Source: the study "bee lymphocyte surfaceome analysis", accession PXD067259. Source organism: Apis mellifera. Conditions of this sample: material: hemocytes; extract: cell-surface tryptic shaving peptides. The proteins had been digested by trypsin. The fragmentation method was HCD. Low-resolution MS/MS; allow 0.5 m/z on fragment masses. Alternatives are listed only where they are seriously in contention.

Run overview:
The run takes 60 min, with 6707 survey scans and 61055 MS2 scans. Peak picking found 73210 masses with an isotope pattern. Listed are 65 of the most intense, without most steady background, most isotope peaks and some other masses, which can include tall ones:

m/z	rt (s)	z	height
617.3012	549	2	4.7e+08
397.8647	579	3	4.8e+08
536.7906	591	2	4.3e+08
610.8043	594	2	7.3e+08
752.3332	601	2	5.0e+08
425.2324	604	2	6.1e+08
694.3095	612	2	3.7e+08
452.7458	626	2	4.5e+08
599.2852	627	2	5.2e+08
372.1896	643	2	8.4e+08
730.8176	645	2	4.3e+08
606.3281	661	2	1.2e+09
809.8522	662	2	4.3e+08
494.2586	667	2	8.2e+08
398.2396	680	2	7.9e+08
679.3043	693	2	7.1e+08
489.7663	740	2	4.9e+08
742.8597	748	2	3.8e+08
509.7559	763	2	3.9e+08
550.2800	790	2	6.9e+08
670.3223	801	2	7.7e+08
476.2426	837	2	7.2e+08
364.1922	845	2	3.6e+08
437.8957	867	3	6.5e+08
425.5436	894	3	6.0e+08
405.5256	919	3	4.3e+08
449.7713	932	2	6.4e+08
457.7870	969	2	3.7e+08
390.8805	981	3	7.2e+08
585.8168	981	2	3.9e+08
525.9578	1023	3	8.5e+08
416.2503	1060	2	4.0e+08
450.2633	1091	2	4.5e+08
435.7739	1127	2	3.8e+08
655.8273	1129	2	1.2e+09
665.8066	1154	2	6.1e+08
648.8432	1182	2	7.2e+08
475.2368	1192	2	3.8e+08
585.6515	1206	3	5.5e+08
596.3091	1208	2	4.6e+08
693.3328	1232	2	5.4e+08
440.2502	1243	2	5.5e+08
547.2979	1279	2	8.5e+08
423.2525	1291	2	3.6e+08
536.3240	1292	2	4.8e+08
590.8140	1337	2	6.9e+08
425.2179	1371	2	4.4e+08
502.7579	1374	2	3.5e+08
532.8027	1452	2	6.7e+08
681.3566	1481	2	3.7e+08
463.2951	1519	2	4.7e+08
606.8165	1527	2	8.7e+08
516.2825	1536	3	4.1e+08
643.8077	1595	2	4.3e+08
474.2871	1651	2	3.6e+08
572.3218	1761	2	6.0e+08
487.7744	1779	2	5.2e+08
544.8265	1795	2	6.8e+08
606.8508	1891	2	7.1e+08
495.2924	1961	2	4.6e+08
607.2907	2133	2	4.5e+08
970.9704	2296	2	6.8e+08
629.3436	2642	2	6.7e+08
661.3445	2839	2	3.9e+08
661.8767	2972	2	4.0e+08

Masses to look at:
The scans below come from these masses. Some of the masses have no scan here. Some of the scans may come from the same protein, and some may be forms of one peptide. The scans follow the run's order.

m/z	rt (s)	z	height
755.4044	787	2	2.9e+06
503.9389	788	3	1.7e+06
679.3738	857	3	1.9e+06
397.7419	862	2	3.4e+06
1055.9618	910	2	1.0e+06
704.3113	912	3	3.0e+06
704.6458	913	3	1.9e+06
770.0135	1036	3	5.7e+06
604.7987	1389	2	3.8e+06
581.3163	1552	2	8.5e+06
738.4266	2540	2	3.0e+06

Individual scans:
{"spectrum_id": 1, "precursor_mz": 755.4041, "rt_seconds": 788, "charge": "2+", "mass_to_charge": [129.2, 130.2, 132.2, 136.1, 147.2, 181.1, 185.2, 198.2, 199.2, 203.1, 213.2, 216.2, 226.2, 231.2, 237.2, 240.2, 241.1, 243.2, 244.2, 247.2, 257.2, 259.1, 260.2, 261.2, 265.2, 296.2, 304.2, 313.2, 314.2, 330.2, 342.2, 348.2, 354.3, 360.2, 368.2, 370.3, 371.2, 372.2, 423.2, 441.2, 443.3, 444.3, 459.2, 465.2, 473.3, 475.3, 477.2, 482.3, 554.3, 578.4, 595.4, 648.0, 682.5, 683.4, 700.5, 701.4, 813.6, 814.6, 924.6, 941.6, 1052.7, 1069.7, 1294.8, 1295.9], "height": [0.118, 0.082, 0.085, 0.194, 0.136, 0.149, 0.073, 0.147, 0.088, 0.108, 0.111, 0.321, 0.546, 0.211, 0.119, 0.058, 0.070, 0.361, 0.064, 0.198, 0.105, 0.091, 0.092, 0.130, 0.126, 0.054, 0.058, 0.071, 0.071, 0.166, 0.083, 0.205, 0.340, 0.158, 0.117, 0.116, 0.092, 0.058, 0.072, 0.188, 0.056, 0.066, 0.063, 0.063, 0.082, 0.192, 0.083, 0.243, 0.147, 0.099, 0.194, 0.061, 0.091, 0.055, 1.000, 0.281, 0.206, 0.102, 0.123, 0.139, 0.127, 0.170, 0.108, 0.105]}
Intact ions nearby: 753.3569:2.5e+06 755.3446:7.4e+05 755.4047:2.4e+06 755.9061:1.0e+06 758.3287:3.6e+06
Putative IDs:
- SQPQQQLPQSQIK (confidence 99%)
Source protein: Double-stranded RNA-specific editase B2 isoform X1 (LOC412491, A0A7M7R861)
Fragment assignments: 147.2 y1; 260.2 y2; 475.3 y4; 700.5 y6; 813.6 y7; 941.6 y8; 1069.7 y9; 1294.8 y11; 648.0 y11++; 216.2 b2; 313.2 b3; 441.2 b4; 129.2 y1-H2O; 243.2 y2-NH3; 370.3 y3-H2O; 682.5 y6-H2O; 924.6 y8-NH3; 1052.7 y9-NH3; 198.2 b2-H2O; 296.2 b3-NH3; 423.2 b4-H2O; 701.4 y6 M+1; 814.6 y7 M+1; 1295.9 y11 M+1

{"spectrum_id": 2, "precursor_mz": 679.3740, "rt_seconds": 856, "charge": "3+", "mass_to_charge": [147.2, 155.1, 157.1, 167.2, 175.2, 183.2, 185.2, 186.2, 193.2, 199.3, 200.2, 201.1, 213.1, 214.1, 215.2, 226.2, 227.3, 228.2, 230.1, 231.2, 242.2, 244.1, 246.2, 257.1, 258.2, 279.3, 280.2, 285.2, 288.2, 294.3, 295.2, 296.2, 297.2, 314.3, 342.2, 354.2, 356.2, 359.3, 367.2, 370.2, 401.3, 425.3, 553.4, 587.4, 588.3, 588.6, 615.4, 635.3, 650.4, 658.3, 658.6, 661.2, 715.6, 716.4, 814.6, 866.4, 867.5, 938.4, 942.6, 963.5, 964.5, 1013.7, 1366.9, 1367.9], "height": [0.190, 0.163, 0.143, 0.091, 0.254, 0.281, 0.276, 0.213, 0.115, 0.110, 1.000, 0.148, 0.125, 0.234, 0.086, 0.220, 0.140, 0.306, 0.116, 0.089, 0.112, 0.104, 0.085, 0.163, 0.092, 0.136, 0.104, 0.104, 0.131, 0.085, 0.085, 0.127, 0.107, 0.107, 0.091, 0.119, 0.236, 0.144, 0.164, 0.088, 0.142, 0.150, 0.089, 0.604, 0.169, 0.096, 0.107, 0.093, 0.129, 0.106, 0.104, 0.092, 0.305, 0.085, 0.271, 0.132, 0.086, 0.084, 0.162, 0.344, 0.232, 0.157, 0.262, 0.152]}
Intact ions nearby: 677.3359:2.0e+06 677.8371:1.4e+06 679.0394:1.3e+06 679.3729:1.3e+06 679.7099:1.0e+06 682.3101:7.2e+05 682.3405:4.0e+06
Putative IDs:
- NLQQGKPQQAQVQPTTLR as its M+1 isotope (confidence 99%)
Source protein: Double-stranded RNA-specific editase B2 isoform X1 (LOC412491, A0A7M7R861)
Fragment assignments: 175.2 y1; 288.2 y2; 587.4 y5; 294.3 y5++; 715.6 y6; 814.6 y7; 942.6 y8; 1013.7 y9; 1366.9 y12; 228.2 b2; 356.2 b3; 661.2 b12++; 200.2 a2; 588.3 y5 M+1; 716.4 y6 M+1; 1367.9 y12 M+1

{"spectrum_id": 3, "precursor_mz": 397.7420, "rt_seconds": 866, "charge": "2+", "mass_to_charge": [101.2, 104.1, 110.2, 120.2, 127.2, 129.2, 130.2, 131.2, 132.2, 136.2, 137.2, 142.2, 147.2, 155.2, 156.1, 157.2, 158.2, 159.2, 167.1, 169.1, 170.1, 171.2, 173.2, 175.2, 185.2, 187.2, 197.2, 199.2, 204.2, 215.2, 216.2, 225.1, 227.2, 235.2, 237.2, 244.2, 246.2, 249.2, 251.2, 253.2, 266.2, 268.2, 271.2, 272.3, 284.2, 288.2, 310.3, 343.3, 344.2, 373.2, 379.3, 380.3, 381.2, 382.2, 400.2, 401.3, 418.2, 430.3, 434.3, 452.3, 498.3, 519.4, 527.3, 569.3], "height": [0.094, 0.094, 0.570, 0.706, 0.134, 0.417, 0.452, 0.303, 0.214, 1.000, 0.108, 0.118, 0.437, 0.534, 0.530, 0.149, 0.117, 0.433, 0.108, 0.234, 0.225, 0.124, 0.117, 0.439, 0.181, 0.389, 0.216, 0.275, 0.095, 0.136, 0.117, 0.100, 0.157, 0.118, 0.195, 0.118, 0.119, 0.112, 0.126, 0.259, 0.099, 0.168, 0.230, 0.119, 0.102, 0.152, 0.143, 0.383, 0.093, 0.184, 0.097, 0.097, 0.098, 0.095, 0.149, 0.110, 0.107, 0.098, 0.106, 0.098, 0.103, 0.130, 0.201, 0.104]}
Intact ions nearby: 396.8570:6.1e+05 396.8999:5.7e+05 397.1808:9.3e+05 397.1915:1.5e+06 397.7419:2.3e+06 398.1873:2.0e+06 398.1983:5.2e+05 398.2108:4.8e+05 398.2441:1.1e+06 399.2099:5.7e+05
Putative IDs:
- PGLPSPVK (confidence 99%)
Source protein: Double-stranded RNA-specific editase B2 isoform X1 (LOC412491, A0A7M7R861)
Fragment assignments: 147.2 y1; 246.2 y2; 343.3 y3; 430.3 y4; 527.3 y5; 155.2 b2; 268.2 b3; 452.3 b5; 129.2 y1-H2O; 434.3 b5-H2O; 127.2 a2

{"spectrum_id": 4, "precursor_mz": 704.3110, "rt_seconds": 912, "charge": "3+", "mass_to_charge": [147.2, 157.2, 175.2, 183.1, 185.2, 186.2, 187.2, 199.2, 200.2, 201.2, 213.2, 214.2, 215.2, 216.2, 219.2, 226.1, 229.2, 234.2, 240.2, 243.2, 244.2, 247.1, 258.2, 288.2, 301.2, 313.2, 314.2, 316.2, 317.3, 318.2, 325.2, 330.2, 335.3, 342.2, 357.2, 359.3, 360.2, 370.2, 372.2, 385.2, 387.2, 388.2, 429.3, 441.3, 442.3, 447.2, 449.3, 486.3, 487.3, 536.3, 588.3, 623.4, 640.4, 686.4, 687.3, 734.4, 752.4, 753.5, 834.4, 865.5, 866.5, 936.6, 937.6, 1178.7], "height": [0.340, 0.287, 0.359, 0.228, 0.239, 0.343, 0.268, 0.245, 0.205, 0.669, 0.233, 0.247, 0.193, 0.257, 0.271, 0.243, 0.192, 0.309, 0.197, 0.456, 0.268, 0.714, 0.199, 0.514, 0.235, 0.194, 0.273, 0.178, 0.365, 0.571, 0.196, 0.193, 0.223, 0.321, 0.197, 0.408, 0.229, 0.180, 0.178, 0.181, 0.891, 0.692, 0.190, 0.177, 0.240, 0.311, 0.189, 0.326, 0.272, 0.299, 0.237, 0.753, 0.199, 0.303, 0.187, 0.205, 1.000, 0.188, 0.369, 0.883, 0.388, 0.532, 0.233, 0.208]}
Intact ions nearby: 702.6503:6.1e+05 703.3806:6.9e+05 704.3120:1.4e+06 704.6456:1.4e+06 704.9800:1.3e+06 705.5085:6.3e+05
Putative IDs:
- MDAESDGQVNQAIESSNTSK (confidence 99%)
Source protein: Double-stranded RNA-specific editase B2 isoform X1 (LOC412491, A0A7M7R861)
Fragment assignments: 147.2 y1; 234.2 y2; 335.3 y3; 449.3 y4; 536.3 y5; 623.4 y6; 752.4 y7; 865.5 y8; 936.6 y9; 1178.7 y11; 247.1 b2; 318.2 b3; 447.2 b4; 834.4 b8; 588.3 b11++; 216.2 y2-H2O; 734.4 y7-H2O; 229.2 b2-H2O; 429.3 b4-H2O; 219.2 a2; 753.5 y7 M+1; 866.5 y8 M+1; 937.6 y9 M+1

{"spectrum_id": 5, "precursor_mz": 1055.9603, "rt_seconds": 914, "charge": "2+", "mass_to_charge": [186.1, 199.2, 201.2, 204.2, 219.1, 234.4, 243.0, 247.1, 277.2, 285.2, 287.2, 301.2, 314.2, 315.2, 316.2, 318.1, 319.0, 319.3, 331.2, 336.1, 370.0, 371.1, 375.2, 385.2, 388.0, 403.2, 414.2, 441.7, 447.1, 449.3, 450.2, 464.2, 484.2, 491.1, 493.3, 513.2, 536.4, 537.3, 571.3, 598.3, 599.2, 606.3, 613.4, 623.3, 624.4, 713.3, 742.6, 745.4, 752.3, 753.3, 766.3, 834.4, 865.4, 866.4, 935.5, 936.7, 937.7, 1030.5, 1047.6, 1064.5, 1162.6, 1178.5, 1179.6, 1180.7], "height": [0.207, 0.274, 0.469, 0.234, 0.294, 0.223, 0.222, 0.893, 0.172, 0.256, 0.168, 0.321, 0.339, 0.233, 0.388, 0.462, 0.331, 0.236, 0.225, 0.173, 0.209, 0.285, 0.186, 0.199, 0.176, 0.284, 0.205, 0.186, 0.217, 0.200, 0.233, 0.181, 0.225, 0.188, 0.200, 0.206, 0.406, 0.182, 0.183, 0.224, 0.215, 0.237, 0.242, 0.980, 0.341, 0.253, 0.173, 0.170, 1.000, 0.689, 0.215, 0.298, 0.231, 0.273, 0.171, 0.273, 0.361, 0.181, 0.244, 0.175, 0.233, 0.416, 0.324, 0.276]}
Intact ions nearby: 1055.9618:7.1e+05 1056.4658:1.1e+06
Same neutral mass as scan 4, in a different charge state and at about the same time. Shared peaks include scan 4's y2, y4, y5, y6, y7, y8, y9 and y11.
Putative IDs:
- MDAESDGQVNQAIESSNTSK (confidence 99%)
Source protein: Double-stranded RNA-specific editase B2 isoform X1 (LOC412491, A0A7M7R861)
Fragment assignments: 234.4 y2; 449.3 y4; 536.4 y5; 623.3 y6; 752.3 y7; 865.4 y8; 936.7 y9; 1064.5 y10; 1178.5 y11; 247.1 b2; 318.1 b3; 447.1 b4; 834.4 b8; 606.3 y6-NH3; 1030.5 b10-NH3; 219.1 a2; 537.3 y5 M+1; 624.4 y6 M+1; 1179.6 y11 M+1

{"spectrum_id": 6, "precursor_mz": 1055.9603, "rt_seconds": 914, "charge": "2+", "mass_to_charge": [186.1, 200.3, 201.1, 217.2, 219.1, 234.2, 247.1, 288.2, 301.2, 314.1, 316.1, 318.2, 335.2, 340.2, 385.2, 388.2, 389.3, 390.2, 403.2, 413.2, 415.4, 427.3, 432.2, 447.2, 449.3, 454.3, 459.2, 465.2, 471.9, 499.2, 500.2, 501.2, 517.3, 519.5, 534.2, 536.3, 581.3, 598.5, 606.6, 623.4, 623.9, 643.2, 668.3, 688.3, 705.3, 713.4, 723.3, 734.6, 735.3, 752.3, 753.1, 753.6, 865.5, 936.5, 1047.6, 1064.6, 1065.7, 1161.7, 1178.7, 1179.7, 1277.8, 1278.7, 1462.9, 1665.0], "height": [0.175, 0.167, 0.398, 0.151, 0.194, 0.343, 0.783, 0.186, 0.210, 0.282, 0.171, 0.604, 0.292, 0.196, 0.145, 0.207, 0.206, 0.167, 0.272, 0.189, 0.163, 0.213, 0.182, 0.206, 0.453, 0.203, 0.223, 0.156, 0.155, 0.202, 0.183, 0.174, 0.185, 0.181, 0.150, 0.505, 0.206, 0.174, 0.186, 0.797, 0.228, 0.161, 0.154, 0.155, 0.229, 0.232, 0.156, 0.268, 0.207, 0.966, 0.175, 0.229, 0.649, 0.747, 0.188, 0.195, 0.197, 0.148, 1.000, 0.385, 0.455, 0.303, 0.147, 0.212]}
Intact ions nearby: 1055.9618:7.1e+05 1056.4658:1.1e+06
The same precursor as scan 5 and at about the same time. Shared peaks include that scan's y4, y5, y6, y7, y8, y9, y10 and y11.
Putative IDs:
- MDAESDGQVNQAIESSNTSK (confidence 99%)
Source protein: Double-stranded RNA-specific editase B2 isoform X1 (LOC412491, A0A7M7R861)
Fragment assignments: 234.2 y2; 335.2 y3; 449.3 y4; 536.3 y5; 623.4 y6; 752.3 y7; 865.5 y8; 936.5 y9; 1064.6 y10; 1178.7 y11; 1277.8 y12; 1462.9 y14; 1665.0 y16; 247.1 b2; 318.2 b3; 447.2 b4; 534.2 b5; 217.2 y2-NH3; 432.2 y4-NH3; 688.3 b7-H2O; 219.1 a2; 1179.7 y11 M+1; 1278.7 y12 M+1

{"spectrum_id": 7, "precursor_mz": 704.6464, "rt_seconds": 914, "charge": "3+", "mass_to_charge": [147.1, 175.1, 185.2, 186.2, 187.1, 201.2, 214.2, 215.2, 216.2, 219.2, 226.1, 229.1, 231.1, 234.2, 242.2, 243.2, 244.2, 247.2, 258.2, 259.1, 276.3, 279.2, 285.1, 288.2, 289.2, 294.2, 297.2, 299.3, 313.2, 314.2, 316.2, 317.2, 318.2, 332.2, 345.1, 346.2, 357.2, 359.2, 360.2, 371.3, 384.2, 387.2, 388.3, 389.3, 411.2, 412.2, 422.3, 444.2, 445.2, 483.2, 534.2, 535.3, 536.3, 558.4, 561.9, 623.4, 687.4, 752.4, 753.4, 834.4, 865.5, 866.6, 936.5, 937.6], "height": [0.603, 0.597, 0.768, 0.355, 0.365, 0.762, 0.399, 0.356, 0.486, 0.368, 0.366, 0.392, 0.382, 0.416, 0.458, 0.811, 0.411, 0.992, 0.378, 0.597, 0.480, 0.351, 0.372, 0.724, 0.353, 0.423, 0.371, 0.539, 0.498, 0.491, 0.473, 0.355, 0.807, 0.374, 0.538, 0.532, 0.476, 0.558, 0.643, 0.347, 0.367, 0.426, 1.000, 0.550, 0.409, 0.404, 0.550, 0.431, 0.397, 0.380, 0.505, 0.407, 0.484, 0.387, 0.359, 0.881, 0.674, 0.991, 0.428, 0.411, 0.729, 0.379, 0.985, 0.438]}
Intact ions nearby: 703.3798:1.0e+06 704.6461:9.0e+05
Putative IDs:
- MDAESDGQVNQAIESSNTSK as its M+1 isotope (confidence 99%)
Source protein: Double-stranded RNA-specific editase B2 isoform X1 (LOC412491, A0A7M7R861)
Fragment assignments: 147.1 y1; 234.2 y2; 536.3 y5; 623.4 y6; 752.4 y7; 865.5 y8; 936.5 y9; 247.2 b2; 318.2 b3; 534.2 b5; 834.4 b8; 219.2 a2; 753.4 y7 M+1; 866.6 y8 M+1; 937.6 y9 M+1

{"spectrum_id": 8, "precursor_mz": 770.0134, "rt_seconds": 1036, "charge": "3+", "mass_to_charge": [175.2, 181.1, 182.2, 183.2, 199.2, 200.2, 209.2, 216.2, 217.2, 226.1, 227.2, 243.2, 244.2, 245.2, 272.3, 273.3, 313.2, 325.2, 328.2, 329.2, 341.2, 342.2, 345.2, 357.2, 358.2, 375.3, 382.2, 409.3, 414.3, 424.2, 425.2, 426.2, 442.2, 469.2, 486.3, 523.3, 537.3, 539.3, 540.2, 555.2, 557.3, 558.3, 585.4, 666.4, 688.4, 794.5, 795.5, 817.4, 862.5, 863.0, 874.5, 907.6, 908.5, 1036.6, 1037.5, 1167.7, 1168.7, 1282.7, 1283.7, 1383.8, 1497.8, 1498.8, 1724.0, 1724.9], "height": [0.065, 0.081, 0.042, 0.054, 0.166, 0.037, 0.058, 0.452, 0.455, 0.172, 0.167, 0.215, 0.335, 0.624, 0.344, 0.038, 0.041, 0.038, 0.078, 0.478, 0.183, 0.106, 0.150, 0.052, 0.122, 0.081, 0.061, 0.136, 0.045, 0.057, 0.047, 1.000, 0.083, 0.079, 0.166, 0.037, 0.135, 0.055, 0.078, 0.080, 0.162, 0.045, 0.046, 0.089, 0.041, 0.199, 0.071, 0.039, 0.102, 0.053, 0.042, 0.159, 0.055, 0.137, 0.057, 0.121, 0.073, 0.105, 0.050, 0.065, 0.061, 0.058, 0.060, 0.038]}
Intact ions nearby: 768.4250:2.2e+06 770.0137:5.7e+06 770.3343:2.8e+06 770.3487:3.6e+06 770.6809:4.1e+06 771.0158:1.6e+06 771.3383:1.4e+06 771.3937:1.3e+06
Putative IDs:
- NENQVPENTDMEIQEQHPR (confidence 99%)
Source protein: Double-stranded RNA-specific editase B2 isoform X1 (LOC412491, A0A7M7R861)
Fragment assignments: 175.2 y1; 272.3 y2; 409.3 y3; 537.3 y4; 666.4 y5; 794.5 y6; 907.6 y7; 1036.6 y8; 1167.7 y9; 1282.7 y10; 1383.8 y11; 1497.8 y12; 1724.0 y14; 862.5 y14++; 244.2 b2; 358.2 b3; 486.3 b4; 585.4 b5; 226.1 b2-H2O; 341.2 b3-NH3; 469.2 b4-NH3; 216.2 a2; 557.3 a5; 795.5 y6 M+1; 1037.5 y8 M+1; 1168.7 y9 M+1; 1283.7 y10 M+1; 1498.8 y12 M+1; 1724.9 y14 M+1

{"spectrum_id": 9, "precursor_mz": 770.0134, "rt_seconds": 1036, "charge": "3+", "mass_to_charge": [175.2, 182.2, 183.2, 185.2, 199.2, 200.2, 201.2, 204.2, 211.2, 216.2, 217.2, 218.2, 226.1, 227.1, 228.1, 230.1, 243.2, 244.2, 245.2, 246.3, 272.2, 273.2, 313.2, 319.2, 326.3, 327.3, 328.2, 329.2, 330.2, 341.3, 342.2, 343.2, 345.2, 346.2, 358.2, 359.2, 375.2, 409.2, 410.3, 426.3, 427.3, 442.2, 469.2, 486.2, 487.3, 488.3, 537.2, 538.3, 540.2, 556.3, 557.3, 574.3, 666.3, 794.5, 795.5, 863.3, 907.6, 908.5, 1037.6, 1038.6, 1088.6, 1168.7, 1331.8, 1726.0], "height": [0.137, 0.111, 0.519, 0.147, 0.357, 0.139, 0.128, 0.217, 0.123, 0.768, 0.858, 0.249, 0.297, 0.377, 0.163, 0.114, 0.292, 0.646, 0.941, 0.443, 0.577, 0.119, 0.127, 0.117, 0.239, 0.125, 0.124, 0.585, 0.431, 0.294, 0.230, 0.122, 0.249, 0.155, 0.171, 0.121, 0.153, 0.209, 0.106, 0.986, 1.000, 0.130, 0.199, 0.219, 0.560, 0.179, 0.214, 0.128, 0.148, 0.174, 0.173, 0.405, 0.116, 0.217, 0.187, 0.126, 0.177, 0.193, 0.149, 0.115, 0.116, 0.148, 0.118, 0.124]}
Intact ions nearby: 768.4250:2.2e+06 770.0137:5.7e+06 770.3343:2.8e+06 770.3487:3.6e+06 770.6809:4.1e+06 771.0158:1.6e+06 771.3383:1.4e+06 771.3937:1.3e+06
The same precursor as scan 8 and at about the same time. Shared peaks include that scan's b4, y1, y2, y3, y4, y5, y6 and y7.
Putative IDs:
- NENQVPENTDMEIQEQHPR (confidence 99%)
Source protein: Double-stranded RNA-specific editase B2 isoform X1 (LOC412491, A0A7M7R861)
Fragment assignments: 175.2 y1; 272.2 y2; 409.2 y3; 537.2 y4; 666.3 y5; 794.5 y6; 907.6 y7; 244.2 b2; 358.2 b3; 486.2 b4; 1088.6 y18-H2O++; 226.1 b2-H2O; 227.1 b2-NH3; 341.3 b3-NH3; 469.2 b4-NH3; 908.5 b8-NH3; 216.2 a2

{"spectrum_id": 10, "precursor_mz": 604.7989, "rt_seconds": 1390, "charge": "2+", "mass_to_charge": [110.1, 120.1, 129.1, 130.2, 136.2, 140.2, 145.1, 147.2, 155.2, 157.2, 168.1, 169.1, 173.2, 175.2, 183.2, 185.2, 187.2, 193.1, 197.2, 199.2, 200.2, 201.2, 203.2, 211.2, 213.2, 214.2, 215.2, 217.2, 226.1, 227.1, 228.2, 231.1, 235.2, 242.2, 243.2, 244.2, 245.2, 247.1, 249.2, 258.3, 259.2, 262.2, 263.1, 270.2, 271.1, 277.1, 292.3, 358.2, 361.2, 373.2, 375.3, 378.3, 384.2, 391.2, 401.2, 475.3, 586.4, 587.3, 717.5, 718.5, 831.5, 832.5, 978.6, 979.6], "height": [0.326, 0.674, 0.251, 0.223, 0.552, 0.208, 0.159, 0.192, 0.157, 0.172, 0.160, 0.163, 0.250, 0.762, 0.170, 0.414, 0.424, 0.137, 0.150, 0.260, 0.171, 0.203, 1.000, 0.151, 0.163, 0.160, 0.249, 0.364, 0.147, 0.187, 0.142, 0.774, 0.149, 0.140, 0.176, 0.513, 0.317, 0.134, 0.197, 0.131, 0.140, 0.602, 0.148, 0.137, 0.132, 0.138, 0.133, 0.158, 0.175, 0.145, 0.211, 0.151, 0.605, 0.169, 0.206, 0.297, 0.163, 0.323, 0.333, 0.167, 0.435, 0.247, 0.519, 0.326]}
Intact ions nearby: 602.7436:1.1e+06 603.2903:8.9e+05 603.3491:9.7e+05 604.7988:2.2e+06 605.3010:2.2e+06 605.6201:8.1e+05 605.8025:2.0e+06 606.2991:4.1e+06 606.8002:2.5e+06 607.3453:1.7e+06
Putative IDs:
- TEFNLENVSR (confidence 99%)
Source protein: Probable malonyl-CoA-acyl carrier protein transacylase, mitochondrial (412286, A0A7M7LP62)
Fragment assignments: 175.2 y1; 262.2 y2; 361.2 y3; 717.5 y6; 831.5 y7; 978.6 y8; 231.1 b2; 378.3 b3; 157.2 y1-H2O; 586.4 y5-H2O; 213.2 b2-H2O; 203.2 a2; 475.3 b4-NH3 or y4; 587.3 b5-H2O or y5-NH3; 120.1 immonium F; 718.5 y6 M+1; 832.5 y7 M+1; 979.6 y8 M+1

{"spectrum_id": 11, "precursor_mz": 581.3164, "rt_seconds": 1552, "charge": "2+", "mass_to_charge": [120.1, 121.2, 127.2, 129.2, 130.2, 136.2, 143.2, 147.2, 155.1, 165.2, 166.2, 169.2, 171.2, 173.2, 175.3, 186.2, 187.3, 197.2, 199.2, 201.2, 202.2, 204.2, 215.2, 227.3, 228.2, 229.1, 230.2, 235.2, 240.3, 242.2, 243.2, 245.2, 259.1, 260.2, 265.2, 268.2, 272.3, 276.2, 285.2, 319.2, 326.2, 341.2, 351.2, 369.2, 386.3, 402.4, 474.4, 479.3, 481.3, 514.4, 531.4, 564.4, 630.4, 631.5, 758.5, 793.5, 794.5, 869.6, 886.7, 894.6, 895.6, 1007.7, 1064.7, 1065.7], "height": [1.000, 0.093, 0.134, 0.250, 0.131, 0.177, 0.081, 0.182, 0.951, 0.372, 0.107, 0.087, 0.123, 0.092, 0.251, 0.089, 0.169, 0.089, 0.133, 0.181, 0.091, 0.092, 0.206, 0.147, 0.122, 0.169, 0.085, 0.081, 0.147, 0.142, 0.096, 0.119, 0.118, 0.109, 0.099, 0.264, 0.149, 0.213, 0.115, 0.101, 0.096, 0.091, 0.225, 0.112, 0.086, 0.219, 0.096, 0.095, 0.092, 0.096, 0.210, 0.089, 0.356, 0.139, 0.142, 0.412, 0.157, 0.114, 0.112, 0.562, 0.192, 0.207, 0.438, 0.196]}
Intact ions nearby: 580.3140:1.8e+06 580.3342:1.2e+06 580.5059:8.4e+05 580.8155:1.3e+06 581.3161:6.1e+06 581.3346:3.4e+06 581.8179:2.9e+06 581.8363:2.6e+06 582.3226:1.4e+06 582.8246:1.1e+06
Putative IDs:
- PGLTYVELNR (confidence 99%)
Source protein: Double-stranded RNA-specific editase B2 isoform X1 (LOC412491, A0A7M7R861)
Fragment assignments: 175.3 y1; 402.4 y3; 531.4 y4; 630.4 y5; 793.5 y6; 894.6 y7; 1007.7 y8; 1064.7 y9; 155.1 b2; 268.2 b3; 369.2 b4; 272.3 y2-NH3; 351.2 b4-H2O; 127.2 a2; 240.3 a3; 514.4 b5-H2O or y4-NH3; 136.2 immonium Y; 794.5 y6 M+1; 895.6 y7 M+1; 1065.7 y9 M+1

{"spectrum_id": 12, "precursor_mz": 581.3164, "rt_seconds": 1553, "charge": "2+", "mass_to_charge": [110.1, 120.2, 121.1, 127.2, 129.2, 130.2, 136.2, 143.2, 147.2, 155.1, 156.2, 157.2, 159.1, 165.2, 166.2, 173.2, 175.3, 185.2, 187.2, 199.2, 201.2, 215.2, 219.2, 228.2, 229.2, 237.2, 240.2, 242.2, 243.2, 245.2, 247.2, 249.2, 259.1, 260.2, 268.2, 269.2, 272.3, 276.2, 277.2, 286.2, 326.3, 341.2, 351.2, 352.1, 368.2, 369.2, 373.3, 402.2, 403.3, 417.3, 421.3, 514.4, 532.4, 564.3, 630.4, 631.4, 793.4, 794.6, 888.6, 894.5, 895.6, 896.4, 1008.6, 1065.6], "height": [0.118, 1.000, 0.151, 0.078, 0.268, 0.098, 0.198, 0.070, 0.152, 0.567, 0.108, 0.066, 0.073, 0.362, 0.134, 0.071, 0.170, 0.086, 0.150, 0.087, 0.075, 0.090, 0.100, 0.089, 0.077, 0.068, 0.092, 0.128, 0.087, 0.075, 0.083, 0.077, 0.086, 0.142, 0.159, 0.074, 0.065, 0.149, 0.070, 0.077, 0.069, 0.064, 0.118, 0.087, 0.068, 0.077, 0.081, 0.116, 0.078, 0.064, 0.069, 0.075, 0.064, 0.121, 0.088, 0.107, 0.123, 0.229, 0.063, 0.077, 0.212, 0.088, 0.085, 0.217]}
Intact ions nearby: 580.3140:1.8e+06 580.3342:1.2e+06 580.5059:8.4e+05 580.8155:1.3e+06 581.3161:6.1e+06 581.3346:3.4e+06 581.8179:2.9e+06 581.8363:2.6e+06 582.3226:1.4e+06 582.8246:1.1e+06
Same precursor as scan 11 and at about the same time. Recurring here: that scan's b2, b3, b4, y1, y3, y5, y6 and y7.
Putative IDs:
- PGLTYVELNR (confidence 99%)
Source protein: Double-stranded RNA-specific editase B2 isoform X1 (LOC412491, A0A7M7R861)
Fragment assignments: 175.3 y1; 402.2 y3; 630.4 y5; 793.4 y6; 894.5 y7; 155.1 b2; 268.2 b3; 369.2 b4; 532.4 b5; 631.4 b6; 272.3 y2-NH3; 351.2 b4-H2O; 127.2 a2; 240.2 a3; 341.2 a4; 136.2 immonium Y

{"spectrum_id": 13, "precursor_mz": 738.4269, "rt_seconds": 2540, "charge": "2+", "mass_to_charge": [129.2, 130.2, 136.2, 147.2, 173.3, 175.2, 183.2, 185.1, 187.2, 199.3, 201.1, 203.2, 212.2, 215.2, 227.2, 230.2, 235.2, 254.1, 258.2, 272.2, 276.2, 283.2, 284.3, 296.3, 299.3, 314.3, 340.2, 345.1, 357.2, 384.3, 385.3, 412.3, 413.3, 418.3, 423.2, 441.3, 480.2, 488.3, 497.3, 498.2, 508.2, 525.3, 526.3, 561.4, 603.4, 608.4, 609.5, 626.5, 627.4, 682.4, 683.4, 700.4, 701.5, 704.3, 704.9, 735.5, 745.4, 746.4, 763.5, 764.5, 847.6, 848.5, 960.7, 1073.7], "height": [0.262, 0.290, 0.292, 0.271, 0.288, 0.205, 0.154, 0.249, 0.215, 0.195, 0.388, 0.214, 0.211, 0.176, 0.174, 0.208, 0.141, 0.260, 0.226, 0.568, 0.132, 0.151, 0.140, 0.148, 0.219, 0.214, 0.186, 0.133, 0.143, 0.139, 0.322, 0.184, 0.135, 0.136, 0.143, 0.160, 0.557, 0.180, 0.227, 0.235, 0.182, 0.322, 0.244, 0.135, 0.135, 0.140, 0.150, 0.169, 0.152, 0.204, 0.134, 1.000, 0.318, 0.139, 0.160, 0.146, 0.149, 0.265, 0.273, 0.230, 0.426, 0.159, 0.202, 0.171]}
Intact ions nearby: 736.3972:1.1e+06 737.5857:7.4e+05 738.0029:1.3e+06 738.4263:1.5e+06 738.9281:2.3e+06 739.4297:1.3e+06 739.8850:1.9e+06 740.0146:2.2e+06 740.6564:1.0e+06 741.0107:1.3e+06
Putative IDs:
- TTSILLFPGQGTIK (confidence 99%)
Source protein: Probable malonyl-CoA-acyl carrier protein transacylase, mitochondrial (412286, A0A7M7LP62)
Fragment assignments: 147.2 y1; 418.3 y4; 603.4 y6; 700.4 y7; 847.6 y8; 960.7 y9; 1073.7 y10; 203.2 b2; 129.2 y1-H2O; 130.2 y1-NH3; 682.4 y7-H2O; 185.1 b2-H2O; 272.2 b3-H2O; 385.3 b4-H2O; 498.2 b5-H2O; 175.2 a2; 488.3 a5; 701.5 y7 M+1; 848.5 y8 M+1

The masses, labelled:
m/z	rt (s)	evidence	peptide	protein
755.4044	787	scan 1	SQPQQQLPQSQIK	Double-stranded RNA-specific editase B2 isoform X1 (A0A7M7R861)
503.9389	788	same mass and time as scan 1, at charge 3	SQPQQQLPQSQIK	Double-stranded RNA-specific editase B2 isoform X1 (A0A7M7R861)
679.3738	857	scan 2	NLQQGKPQQAQVQPTTLR as its M+1 isotope	Double-stranded RNA-specific editase B2 isoform X1 (A0A7M7R861)
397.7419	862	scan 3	PGLPSPVK	Double-stranded RNA-specific editase B2 isoform X1 (A0A7M7R861)
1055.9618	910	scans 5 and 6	MDAESDGQVNQAIESSNTSK	Double-stranded RNA-specific editase B2 isoform X1 (A0A7M7R861)
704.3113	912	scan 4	MDAESDGQVNQAIESSNTSK	Double-stranded RNA-specific editase B2 isoform X1 (A0A7M7R861)
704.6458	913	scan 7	MDAESDGQVNQAIESSNTSK as its M+1 isotope	Double-stranded RNA-specific editase B2 isoform X1 (A0A7M7R861)
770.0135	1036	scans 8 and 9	NENQVPENTDMEIQEQHPR	Double-stranded RNA-specific editase B2 isoform X1 (A0A7M7R861)
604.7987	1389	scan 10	TEFNLENVSR	Probable malonyl-CoA-acyl carrier protein transacylase, mitochondrial (A0A7M7LP62)
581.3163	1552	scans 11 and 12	PGLTYVELNR	Double-stranded RNA-specific editase B2 isoform X1 (A0A7M7R861)
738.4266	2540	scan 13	TTSILLFPGQGTIK	Probable malonyl-CoA-acyl carrier protein transacylase, mitochondrial (A0A7M7LP62)

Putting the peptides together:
- Scans 1, 2, 3, 4, 5, 6, 7, 8, 9, 11 and 12: 6 peptides of Double-stranded RNA-specific editase B2 isoform X1 (LOC412491, A0A7M7R861). These scans cover residues 78-95, 102-114, 215-233, 339-358, 408-415 and 451-460 of its 521 residues.
- Scans 10 and 13: 2 peptides of Probable malonyl-CoA-acyl carrier protein transacylase, mitochondrial (412286, A0A7M7LP62). These scans cover residues 103-116 and 295-304 of its 414 residues.